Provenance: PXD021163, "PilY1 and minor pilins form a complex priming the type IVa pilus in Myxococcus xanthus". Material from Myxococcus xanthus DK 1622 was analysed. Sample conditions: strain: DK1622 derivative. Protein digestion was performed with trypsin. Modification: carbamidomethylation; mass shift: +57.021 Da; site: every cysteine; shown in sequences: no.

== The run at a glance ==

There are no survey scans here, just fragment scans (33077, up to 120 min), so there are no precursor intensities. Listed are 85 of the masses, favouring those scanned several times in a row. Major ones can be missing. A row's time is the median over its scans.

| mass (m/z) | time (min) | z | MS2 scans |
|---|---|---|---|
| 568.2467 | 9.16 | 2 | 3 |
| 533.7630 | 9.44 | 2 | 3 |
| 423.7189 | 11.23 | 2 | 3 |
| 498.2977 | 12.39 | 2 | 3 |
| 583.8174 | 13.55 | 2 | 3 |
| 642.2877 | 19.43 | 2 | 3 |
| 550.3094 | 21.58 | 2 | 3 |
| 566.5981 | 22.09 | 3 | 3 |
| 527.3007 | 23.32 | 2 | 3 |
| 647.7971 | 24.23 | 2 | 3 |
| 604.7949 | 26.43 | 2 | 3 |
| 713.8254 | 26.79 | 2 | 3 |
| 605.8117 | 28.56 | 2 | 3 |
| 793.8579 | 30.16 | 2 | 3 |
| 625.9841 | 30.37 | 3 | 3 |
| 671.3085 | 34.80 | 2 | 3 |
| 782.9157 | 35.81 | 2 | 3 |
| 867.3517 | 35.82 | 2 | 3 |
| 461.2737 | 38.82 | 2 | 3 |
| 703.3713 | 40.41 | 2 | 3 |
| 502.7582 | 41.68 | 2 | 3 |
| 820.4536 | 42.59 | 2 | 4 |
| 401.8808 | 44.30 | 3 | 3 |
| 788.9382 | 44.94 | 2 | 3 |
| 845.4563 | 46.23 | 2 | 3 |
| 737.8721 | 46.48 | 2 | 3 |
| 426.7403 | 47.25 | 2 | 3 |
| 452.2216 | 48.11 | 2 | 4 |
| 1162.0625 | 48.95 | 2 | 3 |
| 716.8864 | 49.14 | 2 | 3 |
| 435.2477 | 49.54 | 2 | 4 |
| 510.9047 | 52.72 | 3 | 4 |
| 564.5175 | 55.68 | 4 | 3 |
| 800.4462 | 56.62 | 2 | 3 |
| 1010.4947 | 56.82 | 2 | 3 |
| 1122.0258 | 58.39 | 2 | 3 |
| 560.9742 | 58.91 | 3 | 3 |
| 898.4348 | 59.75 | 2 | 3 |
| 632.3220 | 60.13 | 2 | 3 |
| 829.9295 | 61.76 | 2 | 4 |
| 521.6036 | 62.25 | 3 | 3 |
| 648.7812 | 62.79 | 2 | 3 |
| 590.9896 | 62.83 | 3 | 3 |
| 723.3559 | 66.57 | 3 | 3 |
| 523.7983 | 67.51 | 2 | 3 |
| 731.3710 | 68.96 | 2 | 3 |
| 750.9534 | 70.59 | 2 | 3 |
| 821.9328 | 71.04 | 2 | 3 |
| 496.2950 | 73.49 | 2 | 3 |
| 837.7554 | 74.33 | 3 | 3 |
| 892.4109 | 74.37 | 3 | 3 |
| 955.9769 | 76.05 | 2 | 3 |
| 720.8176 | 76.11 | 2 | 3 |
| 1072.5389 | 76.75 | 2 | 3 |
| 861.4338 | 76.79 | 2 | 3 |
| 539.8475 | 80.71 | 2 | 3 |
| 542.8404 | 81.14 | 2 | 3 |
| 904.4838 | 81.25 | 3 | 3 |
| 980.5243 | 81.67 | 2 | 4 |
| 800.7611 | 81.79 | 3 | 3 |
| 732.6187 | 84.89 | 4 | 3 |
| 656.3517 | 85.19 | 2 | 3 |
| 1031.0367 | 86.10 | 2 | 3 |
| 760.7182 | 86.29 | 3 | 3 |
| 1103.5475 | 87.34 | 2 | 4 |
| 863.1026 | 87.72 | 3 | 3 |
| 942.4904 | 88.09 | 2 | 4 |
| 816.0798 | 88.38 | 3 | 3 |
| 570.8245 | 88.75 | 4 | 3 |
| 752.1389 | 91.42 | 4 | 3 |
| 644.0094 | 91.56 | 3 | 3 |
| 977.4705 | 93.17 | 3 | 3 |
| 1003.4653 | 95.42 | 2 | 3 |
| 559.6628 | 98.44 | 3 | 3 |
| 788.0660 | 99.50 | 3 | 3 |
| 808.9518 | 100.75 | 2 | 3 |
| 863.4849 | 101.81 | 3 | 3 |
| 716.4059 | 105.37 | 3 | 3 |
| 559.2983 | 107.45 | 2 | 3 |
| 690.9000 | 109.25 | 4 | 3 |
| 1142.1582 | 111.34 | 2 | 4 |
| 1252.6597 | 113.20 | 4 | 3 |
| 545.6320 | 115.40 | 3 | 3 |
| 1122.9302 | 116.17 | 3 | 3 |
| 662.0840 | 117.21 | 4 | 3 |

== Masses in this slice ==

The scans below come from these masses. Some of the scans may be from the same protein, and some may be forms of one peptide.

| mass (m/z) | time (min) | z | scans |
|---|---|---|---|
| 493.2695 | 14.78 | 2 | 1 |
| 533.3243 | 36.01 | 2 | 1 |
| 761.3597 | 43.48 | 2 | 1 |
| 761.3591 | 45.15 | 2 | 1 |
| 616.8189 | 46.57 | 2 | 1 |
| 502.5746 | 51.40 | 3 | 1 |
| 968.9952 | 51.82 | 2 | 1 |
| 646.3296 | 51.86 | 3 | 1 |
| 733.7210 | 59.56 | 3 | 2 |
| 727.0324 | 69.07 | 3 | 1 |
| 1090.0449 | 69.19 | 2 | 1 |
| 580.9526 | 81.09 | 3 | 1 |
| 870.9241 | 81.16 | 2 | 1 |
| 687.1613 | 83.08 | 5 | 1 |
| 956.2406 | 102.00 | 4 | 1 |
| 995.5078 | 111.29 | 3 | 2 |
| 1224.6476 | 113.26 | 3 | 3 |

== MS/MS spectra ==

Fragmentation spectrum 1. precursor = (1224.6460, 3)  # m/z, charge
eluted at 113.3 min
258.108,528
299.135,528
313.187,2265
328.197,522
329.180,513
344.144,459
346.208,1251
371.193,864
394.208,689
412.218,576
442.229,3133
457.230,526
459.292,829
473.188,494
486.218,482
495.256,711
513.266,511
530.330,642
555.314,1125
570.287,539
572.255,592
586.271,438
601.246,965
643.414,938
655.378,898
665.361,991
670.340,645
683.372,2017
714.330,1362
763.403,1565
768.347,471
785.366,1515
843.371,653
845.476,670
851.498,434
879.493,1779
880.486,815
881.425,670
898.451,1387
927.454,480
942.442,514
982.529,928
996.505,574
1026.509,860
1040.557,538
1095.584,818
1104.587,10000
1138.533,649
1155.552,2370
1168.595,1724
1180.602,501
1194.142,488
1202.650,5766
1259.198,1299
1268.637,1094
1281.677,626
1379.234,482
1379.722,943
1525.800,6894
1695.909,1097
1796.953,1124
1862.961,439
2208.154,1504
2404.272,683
Peak assignments:
346.208  y(3)
459.292  y(4)
530.330  y(5)
643.414  y(6)
845.476  y(8)
982.529  y(9)
1168.595  y(11)
1281.677  y(12)
1525.800  y(14)
763.403  y(14)++
1695.909  y(16)
1796.953  y(17)
2208.154  y(22)
1104.587  y(22)++
2404.272  y(24)
1202.650  y(24)++
1259.198  y(25)++
313.187  b(3)
442.229  b(4)
555.314  b(5)
670.340  b(6)
785.366  b(7)
898.451  b(8)
1026.509  b(9)
1155.552  b(10)
1268.637  b(11)
328.197  y(3)-H2O
329.180  y(3)-NH3
1095.584  y(22)-H2O++
1194.142  y(24)-NH3++
1379.234  y(27)-NH3++
768.347  b(7)-NH3
881.425  b(8)-NH3
1138.533  b(10)-NH3
258.108  int(QE)
299.135  int(PGGS)
344.144  int(IDD)
371.193  int(LQE)
412.218  int(PGGSI)
457.230  int(VEID)
473.188  int(EIDD)
486.218  int(DLQE)
495.256  int(PVPGGS)
513.266  int(PGGSIT)
Putative peptide: NVVEIDDLQEIPVPGGSITGLPFLGEHSDLAIQAK
Estimated probability: 99%
Source protein: Antibiotic biosynthesis protein (MXAN_3488, Q1D6P0)

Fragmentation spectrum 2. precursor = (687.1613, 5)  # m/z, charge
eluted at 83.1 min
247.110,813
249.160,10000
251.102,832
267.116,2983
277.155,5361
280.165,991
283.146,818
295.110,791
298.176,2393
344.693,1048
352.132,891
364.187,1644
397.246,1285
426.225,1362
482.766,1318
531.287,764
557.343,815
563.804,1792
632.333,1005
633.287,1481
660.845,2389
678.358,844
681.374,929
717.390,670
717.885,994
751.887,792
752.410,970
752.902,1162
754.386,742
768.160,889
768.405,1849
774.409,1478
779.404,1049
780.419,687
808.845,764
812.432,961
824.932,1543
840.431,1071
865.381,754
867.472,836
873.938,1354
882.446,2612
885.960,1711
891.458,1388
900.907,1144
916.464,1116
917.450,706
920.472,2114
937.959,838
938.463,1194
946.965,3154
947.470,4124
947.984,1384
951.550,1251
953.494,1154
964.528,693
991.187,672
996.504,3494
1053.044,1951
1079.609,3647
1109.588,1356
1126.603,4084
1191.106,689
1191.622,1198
Peak assignments:
531.287  y(4)
678.358  y(5)
779.404  y(6)
916.464  y(7)
1126.603  y(9)
563.804  y(9)++
632.333  y(10)++
660.845  y(11)++
717.390  y(12)++
774.409  y(13)++
824.932  y(14)++
882.446  y(15)++
946.965  y(16)++
996.504  y(17)++
1053.044  y(18)++
1109.588  y(19)++
891.458  y(23)+++
920.472  y(24)+++
953.494  y(25)+++
991.187  y(26)+++
277.155  b(2)
364.187  b(3)
873.938  y(15)-NH3++
937.959  y(16)-H2O++
249.160  a(2)
251.102  int(YS)
280.165  int(SPL-H2O)
298.176  int(SPL)
397.246  int(SPLV)
681.374  int(PGHYLI)
938.463  y(16)-H2O++ isotope
947.470  y(16)++ isotope
Putative peptide: LYSPLVSPGHYLIVEDTNIGHPLHTFQVER
Estimated probability: 99%
Source protein: Cephalosporin hydroxylase family protein (MXAN_4416, Q1D436)

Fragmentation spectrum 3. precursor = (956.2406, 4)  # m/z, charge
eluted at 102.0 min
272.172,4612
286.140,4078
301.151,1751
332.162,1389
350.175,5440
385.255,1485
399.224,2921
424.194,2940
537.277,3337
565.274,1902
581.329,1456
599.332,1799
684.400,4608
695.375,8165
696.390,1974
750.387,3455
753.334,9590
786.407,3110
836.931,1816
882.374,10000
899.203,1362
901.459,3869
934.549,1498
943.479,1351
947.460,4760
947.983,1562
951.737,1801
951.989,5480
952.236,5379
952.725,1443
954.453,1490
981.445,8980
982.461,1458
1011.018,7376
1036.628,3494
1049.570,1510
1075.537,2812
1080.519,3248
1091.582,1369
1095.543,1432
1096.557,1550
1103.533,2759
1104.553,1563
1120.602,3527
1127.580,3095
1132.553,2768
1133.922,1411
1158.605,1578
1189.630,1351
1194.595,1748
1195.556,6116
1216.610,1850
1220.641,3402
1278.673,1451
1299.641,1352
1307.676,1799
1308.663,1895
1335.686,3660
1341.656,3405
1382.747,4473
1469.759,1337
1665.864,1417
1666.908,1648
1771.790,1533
Peak assignments:
272.172  y(2)
385.255  y(3)
684.400  y(6)
934.549  y(8)
1049.570  y(9)
1120.602  y(10)
1278.673  y(12)
1335.686  y(13)
1011.018  y(20)++
1075.537  y(21)++
1194.595  y(23)++
424.194  b(5)
537.277  b(6)
750.387  b(8)
1091.582  b(11)
786.407  b(15)++
836.931  b(16)++
901.459  b(17)++
1216.610  b(36)+++
951.737  precursor-H2O++++
951.989  precursor-NH3++++
286.140  int(DLG)
952.236  precursor-NH3++++ isotope
Putative peptide: ASAGHLNVLLDTLEHTEPTGTTDLGSAADHLAEVLPR
Estimated probability: 90%
Source protein: DUF58 domain-containing protein (MXAN_6611, Q1CXZ4)

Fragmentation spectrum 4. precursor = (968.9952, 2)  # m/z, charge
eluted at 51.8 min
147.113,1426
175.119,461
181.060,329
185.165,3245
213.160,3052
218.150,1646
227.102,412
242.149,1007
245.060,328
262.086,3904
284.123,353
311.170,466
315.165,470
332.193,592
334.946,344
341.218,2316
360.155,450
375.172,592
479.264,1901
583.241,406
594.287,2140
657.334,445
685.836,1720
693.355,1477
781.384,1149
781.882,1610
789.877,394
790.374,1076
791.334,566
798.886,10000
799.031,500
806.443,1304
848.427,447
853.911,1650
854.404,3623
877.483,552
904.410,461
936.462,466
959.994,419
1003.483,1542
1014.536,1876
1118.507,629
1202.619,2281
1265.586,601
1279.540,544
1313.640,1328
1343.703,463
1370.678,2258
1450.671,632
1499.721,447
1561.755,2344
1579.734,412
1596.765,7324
Peak assignments:
147.113  y(1)
218.150  y(2)
332.193  y(3)
479.264  y(4)
594.287  y(5)
693.355  y(6)
806.443  y(7)
877.483  y(8)
1014.536  y(9)
1313.640  y(12)
657.334  y(12)++
1370.678  y(13)
685.836  y(13)++
1499.721  y(14)
1596.765  y(15)
798.886  y(15)++
213.160  b(2)
341.218  b(3)
1343.703  b(13)
315.165  y(3)-NH3
1579.734  y(15)-NH3
789.877  y(15)-H2O++
790.374  y(15)-NH3++
853.911  y(16)-H2O++
854.404  y(16)-NH3++
185.165  a(2)
959.994  precursor-H2O++
227.102  int(PE)
242.149  int(LQ)
284.123  int(PEG)
Putative peptide: VLQPEGPSDHAIVDFNAK
Estimated probability: 99%
Source protein: O-methyltransferase family protein (MXAN_5983, Q1CZQ5)

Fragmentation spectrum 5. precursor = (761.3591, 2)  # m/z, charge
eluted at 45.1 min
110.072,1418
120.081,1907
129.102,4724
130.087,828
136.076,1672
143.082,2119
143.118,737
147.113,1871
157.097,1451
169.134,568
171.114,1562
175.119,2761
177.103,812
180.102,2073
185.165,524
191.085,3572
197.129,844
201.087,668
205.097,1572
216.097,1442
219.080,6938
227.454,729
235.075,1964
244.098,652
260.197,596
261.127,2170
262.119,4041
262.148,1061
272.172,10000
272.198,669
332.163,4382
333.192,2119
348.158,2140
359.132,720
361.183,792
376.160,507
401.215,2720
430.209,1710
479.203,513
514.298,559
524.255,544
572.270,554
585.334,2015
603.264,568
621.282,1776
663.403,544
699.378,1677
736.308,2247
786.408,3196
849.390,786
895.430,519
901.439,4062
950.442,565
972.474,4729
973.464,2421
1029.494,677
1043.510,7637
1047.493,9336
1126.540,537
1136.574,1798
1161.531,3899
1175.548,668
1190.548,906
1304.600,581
Peak assignments:
175.119  y(1)
272.172  y(2)
401.215  y(3)
514.298  y(4)
585.334  y(5)
699.378  y(6)
786.408  y(7)
901.439  y(8)
972.474  y(9)
1043.510  y(10)
1190.548  y(11)
219.080  b(2)
332.163  b(3)
479.203  b(4)
736.308  b(7)
603.264  b(6)-H2O
191.085  a(2)
143.082  int(AA)
261.127  int(LM[+15.9949])
Putative peptide: SMLM[+15.9949]AADSNAIEPR
Estimated probability: 99%
Source protein: Antibiotic biosynthesis protein (MXAN_3488, Q1D6P0)

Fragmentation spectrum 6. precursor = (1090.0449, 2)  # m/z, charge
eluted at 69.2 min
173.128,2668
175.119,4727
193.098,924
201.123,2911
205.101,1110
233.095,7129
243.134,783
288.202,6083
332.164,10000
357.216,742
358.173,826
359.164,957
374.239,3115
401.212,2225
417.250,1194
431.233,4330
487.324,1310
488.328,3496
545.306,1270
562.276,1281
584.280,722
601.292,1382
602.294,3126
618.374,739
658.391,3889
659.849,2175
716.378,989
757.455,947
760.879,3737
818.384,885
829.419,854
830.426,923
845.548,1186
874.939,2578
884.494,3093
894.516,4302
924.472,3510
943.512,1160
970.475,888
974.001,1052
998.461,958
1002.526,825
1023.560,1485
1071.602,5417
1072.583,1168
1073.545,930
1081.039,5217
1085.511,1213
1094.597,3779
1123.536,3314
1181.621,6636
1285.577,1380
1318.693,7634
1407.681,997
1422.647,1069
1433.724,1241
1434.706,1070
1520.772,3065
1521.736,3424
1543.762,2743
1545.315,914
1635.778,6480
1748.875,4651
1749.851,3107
Peak assignments:
175.119  y(1)
288.202  y(2)
417.250  y(3)
545.306  y(4)
658.391  y(5)
757.455  y(6)
894.516  y(7)
1023.560  y(8)
1094.597  y(9)
1181.621  y(10)
1318.693  y(11)
659.849  y(11)++
1433.724  y(12)
1520.772  y(13)
760.879  y(13)++
1635.778  y(14)
818.384  y(14)++
1748.875  y(15)
874.939  y(15)++
924.472  y(16)++
974.001  y(17)++
233.095  b(2)
332.164  b(3)
431.233  b(4)
998.461  b(9)
1085.511  b(10)
1285.577  b(12)
1422.647  b(13)
205.101  a(2)
970.475  a(9)
1081.039  precursor-H2O++
243.134  int(EL)
Putative peptide: TMVVLDSDHSAEHVLQELR
Estimated probability: 99%
Source protein: Cephalosporin hydroxylase family protein (MXAN_4416, Q1D436)

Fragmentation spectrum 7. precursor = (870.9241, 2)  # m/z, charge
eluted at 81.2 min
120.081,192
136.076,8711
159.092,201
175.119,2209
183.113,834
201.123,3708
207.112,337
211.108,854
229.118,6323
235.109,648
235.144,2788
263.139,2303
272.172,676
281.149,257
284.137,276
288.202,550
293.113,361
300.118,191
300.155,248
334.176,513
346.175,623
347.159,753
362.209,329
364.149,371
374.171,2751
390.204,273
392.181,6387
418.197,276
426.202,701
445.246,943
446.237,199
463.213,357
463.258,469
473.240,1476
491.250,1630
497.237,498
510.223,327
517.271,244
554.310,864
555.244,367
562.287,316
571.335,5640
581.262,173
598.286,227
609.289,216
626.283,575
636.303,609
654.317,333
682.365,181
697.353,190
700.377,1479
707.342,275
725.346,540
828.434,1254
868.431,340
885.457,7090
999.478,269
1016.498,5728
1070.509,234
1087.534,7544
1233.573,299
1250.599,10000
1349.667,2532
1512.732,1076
Peak assignments:
175.119  y(1)
288.202  y(2)
571.335  y(4)
700.377  y(5)
828.434  y(6)
885.457  y(7)
1016.498  y(8)
1087.534  y(9)
1250.599  y(10)
1349.667  y(11)
1512.732  y(12)
229.118  b(2)
392.181  b(3)
491.250  b(4)
654.317  b(5)
725.346  b(6)
554.310  y(4)-NH3
682.365  y(5)-H2O
868.431  y(7)-NH3
999.478  y(8)-NH3
1070.509  y(9)-NH3
1233.573  y(10)-NH3
211.108  b(2)-H2O
374.171  b(3)-H2O
473.240  b(4)-H2O
636.303  b(5)-H2O
707.342  b(6)-H2O
201.123  a(2)
463.258  a(4)
697.353  a(6)
207.112  int(YA-CO)
235.109  int(YA)
235.144  int(VY-CO)
263.139  int(VY)
284.137  int(PW)
334.176  int(VYA)
362.209  int(VYV)
426.202  int(YVY)
497.237  int(YVYA)
136.076  immonium Y
159.092  immonium W
Putative peptide: EVYVYAMGQEPWLR
Estimated probability: 99%
Source protein: Antibiotic biosynthesis protein (MXAN_3488, Q1D6P0)

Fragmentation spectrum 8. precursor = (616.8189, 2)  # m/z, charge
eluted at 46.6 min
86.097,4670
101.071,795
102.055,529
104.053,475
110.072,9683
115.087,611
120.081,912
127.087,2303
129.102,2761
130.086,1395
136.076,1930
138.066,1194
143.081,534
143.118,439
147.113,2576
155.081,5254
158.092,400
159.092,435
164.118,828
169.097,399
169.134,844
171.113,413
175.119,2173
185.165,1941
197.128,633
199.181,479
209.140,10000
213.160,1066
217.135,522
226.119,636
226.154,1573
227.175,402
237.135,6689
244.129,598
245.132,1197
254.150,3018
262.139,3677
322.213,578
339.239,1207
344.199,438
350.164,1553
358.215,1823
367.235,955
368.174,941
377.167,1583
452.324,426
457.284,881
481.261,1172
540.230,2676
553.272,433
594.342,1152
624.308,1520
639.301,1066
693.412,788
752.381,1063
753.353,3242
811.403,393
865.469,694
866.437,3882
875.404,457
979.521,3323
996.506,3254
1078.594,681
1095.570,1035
Peak assignments:
147.113  y(1)
262.139  y(2)
377.167  y(3)
540.230  y(4)
639.301  y(5)
752.381  y(6)
865.469  y(7)
996.506  y(8)
1095.570  y(9)
237.135  b(2)
368.174  b(3)
481.261  b(4)
594.342  b(5)
693.412  b(6)
129.102  y(1)-H2O
130.086  y(1)-NH3
244.129  y(2)-H2O
350.164  b(3)-H2O
209.140  a(2)
185.165  int(LV-CO)
199.181  int(IL-CO)
213.160  int(LV)
217.135  int(MI-CO)
227.175  int(IL)
245.132  int(MI)
344.199  int(VMI)
358.215  int(MIL)
457.284  int(VMIL)
86.097  immonium L/I
104.053  immonium M
110.072  immonium H
136.076  immonium Y
Putative peptide: HVMILVYDDK
Estimated probability: 99%
Source protein: Antibiotic biosynthesis protein (MXAN_3488, Q1D6P0)

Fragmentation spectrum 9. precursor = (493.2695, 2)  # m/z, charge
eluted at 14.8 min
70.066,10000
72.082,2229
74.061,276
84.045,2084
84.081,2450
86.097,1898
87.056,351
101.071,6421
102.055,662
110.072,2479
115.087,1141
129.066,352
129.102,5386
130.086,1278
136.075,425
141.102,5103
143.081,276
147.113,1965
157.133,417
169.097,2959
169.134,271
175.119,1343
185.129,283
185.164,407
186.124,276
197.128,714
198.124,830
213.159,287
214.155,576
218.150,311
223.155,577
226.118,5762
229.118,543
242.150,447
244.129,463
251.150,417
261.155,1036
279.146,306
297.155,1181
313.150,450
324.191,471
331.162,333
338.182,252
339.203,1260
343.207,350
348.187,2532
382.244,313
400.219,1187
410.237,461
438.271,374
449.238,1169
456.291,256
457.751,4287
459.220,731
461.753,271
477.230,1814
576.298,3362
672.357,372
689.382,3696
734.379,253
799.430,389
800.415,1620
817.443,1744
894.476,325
Peak assignments:
147.113  y(1)
261.155  y(2)
348.187  y(3)
477.230  y(4)
576.298  y(5)
689.382  y(6)
817.443  y(7)
457.751  y(8)++
169.097  b(2)
297.155  b(3)
410.237  b(4)
129.102  y(1)-H2O
130.086  y(1)-NH3
244.129  y(2)-NH3
331.162  y(3)-NH3
459.220  y(4)-H2O
672.357  y(6)-NH3
799.430  y(7)-H2O
800.415  y(7)-NH3
400.219  y(7)-H2O++
449.238  y(8)-NH3++
279.146  b(3)-H2O
141.102  a(2)
382.244  a(4)
185.164  int(IV-CO)
198.124  int(PQ-CO)
213.159  int(IV)
214.155  int(QI-CO)
226.118  int(PQ)
229.118  int(VE)
242.150  int(QI)
339.203  int(PQI)
438.271  int(PQIV)
70.066  immonium P
72.082  immonium V
84.045  immonium E-H2O
84.081  immonium K-NH3
86.097  immonium L/I
87.056  immonium N
101.071  immonium Q
102.055  immonium E
Putative peptide: APQIVESNK
Estimated probability: 99%
Source protein: Antibiotic biosynthesis protein (MXAN_3488, Q1D6P0)

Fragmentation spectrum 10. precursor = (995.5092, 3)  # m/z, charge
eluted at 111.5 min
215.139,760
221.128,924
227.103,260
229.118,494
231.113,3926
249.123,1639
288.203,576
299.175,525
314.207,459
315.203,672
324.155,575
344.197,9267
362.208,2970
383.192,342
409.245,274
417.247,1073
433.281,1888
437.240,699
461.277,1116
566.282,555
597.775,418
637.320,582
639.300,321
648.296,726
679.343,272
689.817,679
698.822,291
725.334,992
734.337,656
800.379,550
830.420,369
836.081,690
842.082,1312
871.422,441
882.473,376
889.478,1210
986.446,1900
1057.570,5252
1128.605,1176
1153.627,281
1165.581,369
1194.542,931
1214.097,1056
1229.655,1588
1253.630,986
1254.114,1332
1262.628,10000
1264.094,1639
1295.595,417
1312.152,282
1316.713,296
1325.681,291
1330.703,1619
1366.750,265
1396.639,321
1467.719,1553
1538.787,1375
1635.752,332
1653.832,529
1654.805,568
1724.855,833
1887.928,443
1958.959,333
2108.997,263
Peak assignments:
288.203  y(2)
417.247  y(3)
679.343  y(5)
889.478  y(7)
1057.570  y(9)
1128.605  y(10)
1229.655  y(11)
1330.703  y(12)
1538.787  y(14)
1653.832  y(15)
1724.855  y(16)
1887.928  y(17)
1958.959  y(18)
1165.581  y(21)++
1214.097  y(22)++
1262.628  y(23)++
1312.152  y(24)++
249.123  b(2)
362.208  b(3)
461.277  b(4)
1654.805  b(15)
1253.630  y(23)-H2O++
1254.114  y(23)-NH3++
231.113  b(2)-H2O
344.197  b(3)-H2O
221.128  a(2)
433.281  a(4)
215.139  int(TL)
227.103  int(PE)
314.207  int(TLV)
324.155  int(PPE)
437.240  int(PPEI)
566.282  int(PPEIE)
637.320  int(PPEIEA)
Putative peptide: FTLVPPEIEAYADAHTTAPAPLFDELR
Estimated probability: 99%
Source protein: O-methyltransferase family protein (MXAN_5983, Q1CZQ5)

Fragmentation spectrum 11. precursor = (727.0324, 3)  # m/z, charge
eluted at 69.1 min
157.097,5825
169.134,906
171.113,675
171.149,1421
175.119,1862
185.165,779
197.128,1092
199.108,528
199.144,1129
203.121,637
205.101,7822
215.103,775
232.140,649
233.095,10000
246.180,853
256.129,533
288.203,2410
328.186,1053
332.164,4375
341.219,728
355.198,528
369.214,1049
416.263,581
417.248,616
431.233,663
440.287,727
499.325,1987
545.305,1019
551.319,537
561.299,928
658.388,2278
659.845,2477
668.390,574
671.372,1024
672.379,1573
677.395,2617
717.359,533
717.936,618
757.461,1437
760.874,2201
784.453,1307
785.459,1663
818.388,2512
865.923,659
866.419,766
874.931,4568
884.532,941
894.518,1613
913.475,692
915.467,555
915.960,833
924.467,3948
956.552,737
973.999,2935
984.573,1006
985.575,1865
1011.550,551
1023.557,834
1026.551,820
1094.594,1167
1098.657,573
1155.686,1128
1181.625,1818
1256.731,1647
The same neutral mass as scan 6, at another charge and at about the same time. Recurring here: scan 6's y(9), y(10), y(11)++, y(13)++, y(14)++, y(15)++, y(16)++ and y(17)++.
Peak assignments:
175.119  y(1)
288.203  y(2)
417.248  y(3)
545.305  y(4)
658.388  y(5)
757.461  y(6)
894.518  y(7)
1023.557  y(8)
1094.594  y(9)
1181.625  y(10)
659.845  y(11)++
717.359  y(12)++
760.874  y(13)++
818.388  y(14)++
874.931  y(15)++
924.467  y(16)++
973.999  y(17)++
233.095  b(2)
332.164  b(3)
431.233  b(4)
865.923  y(15)-H2O++
866.419  y(15)-NH3++
915.467  y(16)-H2O++
915.960  y(16)-NH3++
205.101  a(2)
171.149  int(VV-CO)
199.144  int(VV)
328.186  int(VLD)
341.219  int(VLQ)
Putative peptide: TMVVLDSDHSAEHVLQELR
Estimated probability: 99%
Source protein: Cephalosporin hydroxylase family protein (MXAN_4416, Q1D436)

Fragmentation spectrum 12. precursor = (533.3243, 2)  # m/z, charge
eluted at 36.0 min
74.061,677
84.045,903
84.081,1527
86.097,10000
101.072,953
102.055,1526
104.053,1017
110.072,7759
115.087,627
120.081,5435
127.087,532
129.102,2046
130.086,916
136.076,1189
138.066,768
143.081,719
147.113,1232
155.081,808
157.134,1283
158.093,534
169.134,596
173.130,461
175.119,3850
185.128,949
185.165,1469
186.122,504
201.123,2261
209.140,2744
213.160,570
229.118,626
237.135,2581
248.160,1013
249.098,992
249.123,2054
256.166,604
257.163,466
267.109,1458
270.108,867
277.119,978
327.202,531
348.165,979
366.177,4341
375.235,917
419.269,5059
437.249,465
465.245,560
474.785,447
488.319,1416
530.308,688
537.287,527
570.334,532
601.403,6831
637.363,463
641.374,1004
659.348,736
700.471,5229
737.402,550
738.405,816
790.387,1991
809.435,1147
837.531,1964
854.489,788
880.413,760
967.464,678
Peak assignments:
175.119  y(1)
375.235  y(3)
488.319  y(4)
601.403  y(5)
700.471  y(6)
837.531  y(7)
419.269  y(7)++
229.118  b(2)
366.177  b(3)
465.245  b(4)
158.093  y(1)-NH3
257.163  y(2)-NH3
474.785  y(8)-H2O++
348.165  b(3)-H2O
201.123  a(2)
437.249  a(4)
185.165  int(VL-CO)
209.140  int(HV-CO)
213.160  int(VL)
237.135  int(HV)
249.098  int(EH-H2O)
267.109  int(EH)
74.061  immonium T
84.045  immonium E-H2O
86.097  immonium L/I
102.055  immonium E
110.072  immonium H
Putative peptide: VEHVLLTVR
Estimated probability: 99%
Source protein: O-methyltransferase family protein (MXAN_5983, Q1CZQ5)

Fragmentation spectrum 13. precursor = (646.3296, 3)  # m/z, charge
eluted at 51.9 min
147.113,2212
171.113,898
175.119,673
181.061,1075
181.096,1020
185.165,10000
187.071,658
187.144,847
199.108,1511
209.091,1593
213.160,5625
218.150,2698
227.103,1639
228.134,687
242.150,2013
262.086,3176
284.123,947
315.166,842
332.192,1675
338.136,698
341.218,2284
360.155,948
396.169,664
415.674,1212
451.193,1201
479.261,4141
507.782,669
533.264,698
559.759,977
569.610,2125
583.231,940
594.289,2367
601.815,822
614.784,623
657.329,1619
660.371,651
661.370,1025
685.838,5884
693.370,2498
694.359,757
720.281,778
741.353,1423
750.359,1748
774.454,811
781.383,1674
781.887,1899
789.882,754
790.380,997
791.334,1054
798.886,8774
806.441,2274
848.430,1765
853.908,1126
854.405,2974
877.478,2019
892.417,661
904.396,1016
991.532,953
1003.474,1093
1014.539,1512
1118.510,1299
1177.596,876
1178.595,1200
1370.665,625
The same neutral mass as scan 4, at another charge and at about the same time. Shared peaks include scan 4's y(5), y(7), y(8), y(9), y(12)++, y(13), y(13)++ and y(15)++.
Peak assignments:
147.113  y(1)
218.150  y(2)
332.192  y(3)
479.261  y(4)
594.289  y(5)
806.441  y(7)
877.478  y(8)
1014.539  y(9)
657.329  y(12)++
1370.665  y(13)
685.838  y(13)++
750.359  y(14)++
798.886  y(15)++
213.160  b(2)
341.218  b(3)
315.166  y(3)-NH3
741.353  y(14)-H2O++
789.882  y(15)-H2O++
790.380  y(15)-NH3++
853.908  y(16)-H2O++
854.405  y(16)-NH3++
185.165  a(2)
187.071  int(EG)
199.108  int(PE-CO)
209.091  int(PE-H2O)
227.103  int(PE)
242.150  int(LQ)
284.123  int(PEG)
Putative peptide: VLQPEGPSDHAIVDFNAK
Estimated probability: 99%
Source protein: O-methyltransferase family protein (MXAN_5983, Q1CZQ5)

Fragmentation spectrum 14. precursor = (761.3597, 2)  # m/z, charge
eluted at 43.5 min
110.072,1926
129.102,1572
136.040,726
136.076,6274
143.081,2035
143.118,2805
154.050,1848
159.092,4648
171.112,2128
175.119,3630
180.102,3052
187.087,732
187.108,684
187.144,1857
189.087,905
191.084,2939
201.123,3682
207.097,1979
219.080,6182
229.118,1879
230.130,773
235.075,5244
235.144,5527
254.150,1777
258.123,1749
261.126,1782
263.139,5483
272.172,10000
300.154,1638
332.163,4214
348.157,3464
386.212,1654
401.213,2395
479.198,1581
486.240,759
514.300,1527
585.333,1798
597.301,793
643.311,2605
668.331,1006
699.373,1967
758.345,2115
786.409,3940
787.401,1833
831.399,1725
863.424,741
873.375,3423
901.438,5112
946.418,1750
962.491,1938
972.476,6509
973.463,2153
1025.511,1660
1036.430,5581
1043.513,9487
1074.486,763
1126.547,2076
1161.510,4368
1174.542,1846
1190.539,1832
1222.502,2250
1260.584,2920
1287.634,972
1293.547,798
Peak assignments:
175.119  y(1)
272.172  y(2)
401.213  y(3)
514.300  y(4)
585.333  y(5)
699.373  y(6)
786.409  y(7)
901.438  y(8)
972.476  y(9)
1043.513  y(10)
1174.542  y(11)
1287.634  y(12)
235.075  b(2)
348.157  b(3)
479.198  b(4)
1025.511  y(10)-H2O
486.240  b(5)-CH4SO
873.375  b(9)-CH4SO
Putative peptide: SM[+15.9949]LMAADSNAIEPR
Estimated probability: 50%
Not ruled out: SMLM[+15.9949]AADSNAIEPR 40%
Source protein: Antibiotic biosynthesis protein (MXAN_3488, Q1D6P0)

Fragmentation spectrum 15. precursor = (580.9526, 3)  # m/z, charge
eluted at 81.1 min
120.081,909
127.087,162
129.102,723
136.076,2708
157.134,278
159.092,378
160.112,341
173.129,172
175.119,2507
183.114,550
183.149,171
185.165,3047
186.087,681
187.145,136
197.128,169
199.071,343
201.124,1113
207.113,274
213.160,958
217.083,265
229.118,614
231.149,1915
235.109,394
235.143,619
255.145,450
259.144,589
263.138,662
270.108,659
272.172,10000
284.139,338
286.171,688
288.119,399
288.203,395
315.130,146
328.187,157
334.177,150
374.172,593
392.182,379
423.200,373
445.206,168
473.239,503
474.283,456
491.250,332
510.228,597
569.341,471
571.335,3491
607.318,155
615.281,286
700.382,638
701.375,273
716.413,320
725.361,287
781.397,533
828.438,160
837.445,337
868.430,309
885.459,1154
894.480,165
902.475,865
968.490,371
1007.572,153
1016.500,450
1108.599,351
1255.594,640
The same neutral mass as scan 7, in a different charge state and at about the same time. Recurring here: that scan's b(4), y(1), y(2), y(4), y(5), y(6), y(7) and y(8).
Peak assignments:
175.119  y(1)
288.203  y(2)
474.283  y(3)
571.335  y(4)
286.171  y(4)++
700.382  y(5)
828.438  y(6)
885.459  y(7)
1016.500  y(8)
229.118  b(2)
392.182  b(3)
491.250  b(4)
868.430  y(7)-NH3
374.172  b(3)-H2O
473.239  b(4)-H2O
201.124  a(2)
315.130  int(GQE)
334.177  int(VYA)
136.076  immonium Y
159.092  immonium W
Putative peptide: EVYVYAMGQEPWLR
Estimated probability: 99%
Source protein: Antibiotic biosynthesis protein (MXAN_3488, Q1D6P0)

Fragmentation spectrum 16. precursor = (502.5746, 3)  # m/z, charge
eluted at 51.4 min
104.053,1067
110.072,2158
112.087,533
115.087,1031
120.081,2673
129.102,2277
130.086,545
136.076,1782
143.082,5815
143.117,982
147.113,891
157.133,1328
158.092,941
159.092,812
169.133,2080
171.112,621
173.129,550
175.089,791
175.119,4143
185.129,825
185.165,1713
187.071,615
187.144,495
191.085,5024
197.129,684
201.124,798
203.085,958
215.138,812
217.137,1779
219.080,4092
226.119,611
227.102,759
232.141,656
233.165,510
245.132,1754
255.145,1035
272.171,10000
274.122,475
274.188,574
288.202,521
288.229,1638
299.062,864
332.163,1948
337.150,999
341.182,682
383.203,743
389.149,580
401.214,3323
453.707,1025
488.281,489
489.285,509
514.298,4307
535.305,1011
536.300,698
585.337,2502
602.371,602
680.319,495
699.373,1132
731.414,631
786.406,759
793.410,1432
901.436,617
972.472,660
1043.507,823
Relative to scan 5, the neutral mass is about 16.00 Da lighter. Shared peaks include that scan's y(3), y(4), y(5), y(6), y(7), y(8), y(9) and y(10).
Peak assignments:
175.119  y(1)
272.171  y(2)
401.214  y(3)
514.298  y(4)
585.337  y(5)
699.373  y(6)
786.406  y(7)
901.436  y(8)
972.472  y(9)
1043.507  y(10)
219.080  b(2)
332.163  b(3)
158.092  y(1)-NH3
255.145  y(2)-NH3
383.203  y(3)-H2O
191.085  a(2)
115.087  int(AA-CO)
143.082  int(AA)
157.133  int(AI-CO)
175.089  int(MA-CO)
185.129  int(AI)
187.071  int(AD)
203.085  int(MA)
217.137  int(ML-CO)
227.102  int(EP)
245.132  int(ML)
274.122  int(MAA)
389.149  int(MAAD)
104.053  immonium M
112.087  immonium R-NH3
Putative peptide: SMLMAADSNAIEPR
Estimated probability: 99%
Source protein: Antibiotic biosynthesis protein (MXAN_3488, Q1D6P0)

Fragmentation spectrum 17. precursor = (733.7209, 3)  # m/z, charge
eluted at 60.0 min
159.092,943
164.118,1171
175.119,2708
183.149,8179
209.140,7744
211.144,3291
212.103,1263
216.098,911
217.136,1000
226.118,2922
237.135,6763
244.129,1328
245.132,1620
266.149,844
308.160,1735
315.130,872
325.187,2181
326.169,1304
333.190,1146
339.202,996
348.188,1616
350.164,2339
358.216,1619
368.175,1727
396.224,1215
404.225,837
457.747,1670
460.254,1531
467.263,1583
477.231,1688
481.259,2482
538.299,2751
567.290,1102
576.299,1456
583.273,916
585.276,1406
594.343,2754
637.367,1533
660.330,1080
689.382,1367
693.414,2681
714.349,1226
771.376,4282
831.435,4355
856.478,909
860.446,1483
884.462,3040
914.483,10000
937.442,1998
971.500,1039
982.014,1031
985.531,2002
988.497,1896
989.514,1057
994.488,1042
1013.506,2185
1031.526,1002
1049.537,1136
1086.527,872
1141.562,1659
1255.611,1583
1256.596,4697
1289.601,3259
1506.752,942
Compared with scan 8, the neutral mass is about 966.52 Da heavier. Shared peaks include that scan's b(2), b(3), b(4), b(5) and b(6). Shifted by that mass: that scan's y(4) to 1506.752 (y(13) here).
Peak assignments:
348.188  y(3)
477.231  y(4)
576.299  y(5)
689.382  y(6)
457.747  y(8)++
985.531  y(9)
1506.752  y(13)
982.014  y(17)++
237.135  b(2)
368.175  b(3)
481.259  b(4)
594.343  b(5)
693.414  b(6)
856.478  b(7)
971.500  b(8)
1086.527  b(9)
244.129  y(2)-NH3
350.164  b(3)-H2O
209.140  a(2)
339.202  int(PQI)
358.216  int(MIL)
Putative peptide: HVMILVYDDKAPQIVESNK
Estimated probability: 99%
Source protein: Antibiotic biosynthesis protein (MXAN_3488, Q1D6P0)

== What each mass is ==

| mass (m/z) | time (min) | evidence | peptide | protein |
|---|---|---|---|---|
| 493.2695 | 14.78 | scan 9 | APQIVESNK | Antibiotic biosynthesis protein (Q1D6P0) |
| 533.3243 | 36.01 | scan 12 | VEHVLLTVR | O-methyltransferase family protein (Q1CZQ5) |
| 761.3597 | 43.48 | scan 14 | SM[+15.9949]LMAADSNAIEPR (site uncertain) | Antibiotic biosynthesis protein (Q1D6P0) |
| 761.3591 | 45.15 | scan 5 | SMLM[+15.9949]AADSNAIEPR | Antibiotic biosynthesis protein (Q1D6P0) |
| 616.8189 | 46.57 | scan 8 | HVMILVYDDK | Antibiotic biosynthesis protein (Q1D6P0) |
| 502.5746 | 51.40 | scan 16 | SMLMAADSNAIEPR | Antibiotic biosynthesis protein (Q1D6P0) |
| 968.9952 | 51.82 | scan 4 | VLQPEGPSDHAIVDFNAK | O-methyltransferase family protein (Q1CZQ5) |
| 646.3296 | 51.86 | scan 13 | VLQPEGPSDHAIVDFNAK | O-methyltransferase family protein (Q1CZQ5) |
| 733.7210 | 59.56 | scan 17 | HVMILVYDDKAPQIVESNK | Antibiotic biosynthesis protein (Q1D6P0) |
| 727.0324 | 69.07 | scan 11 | TMVVLDSDHSAEHVLQELR | Cephalosporin hydroxylase family protein (Q1D436) |
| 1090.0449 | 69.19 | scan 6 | TMVVLDSDHSAEHVLQELR | Cephalosporin hydroxylase family protein (Q1D436) |
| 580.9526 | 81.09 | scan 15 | EVYVYAMGQEPWLR | Antibiotic biosynthesis protein (Q1D6P0) |
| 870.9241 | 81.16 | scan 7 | EVYVYAMGQEPWLR | Antibiotic biosynthesis protein (Q1D6P0) |
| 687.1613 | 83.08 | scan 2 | LYSPLVSPGHYLIVEDTNIGHPLHTFQVER | Cephalosporin hydroxylase family protein (Q1D436) |
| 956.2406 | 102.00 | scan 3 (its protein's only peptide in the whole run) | ASAGHLNVLLDTLEHTEPTGTTDLGSAADHLAEVLPR | DUF58 domain-containing protein (Q1CXZ4) (rests on one peptide) |
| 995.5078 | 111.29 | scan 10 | FTLVPPEIEAYADAHTTAPAPLFDELR | O-methyltransferase family protein (Q1CZQ5) |
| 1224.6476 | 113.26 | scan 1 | NVVEIDDLQEIPVPGGSITGLPFLGEHSDLAIQAK | Antibiotic biosynthesis protein (Q1D6P0) |

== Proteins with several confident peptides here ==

- Scans 1, 5, 7, 8, 9, 14, 15, 16 and 17: 6 peptides of Antibiotic biosynthesis protein (MXAN_3488, Q1D6P0). These scans cover residues 348-382, 393-406 and 473-505 of its 529 residues.
- Scans 2, 6 and 11: 2 peptides of Cephalosporin hydroxylase family protein (MXAN_4416, Q1D436). These scans cover residues 124-172 of its 211 residues.
- Scans 4, 10, 12 and 13: 3 peptides of O-methyltransferase family protein (MXAN_5983, Q1CZQ5). These scans cover residues 4-30, 172-189 and 196-204 of its 213 residues.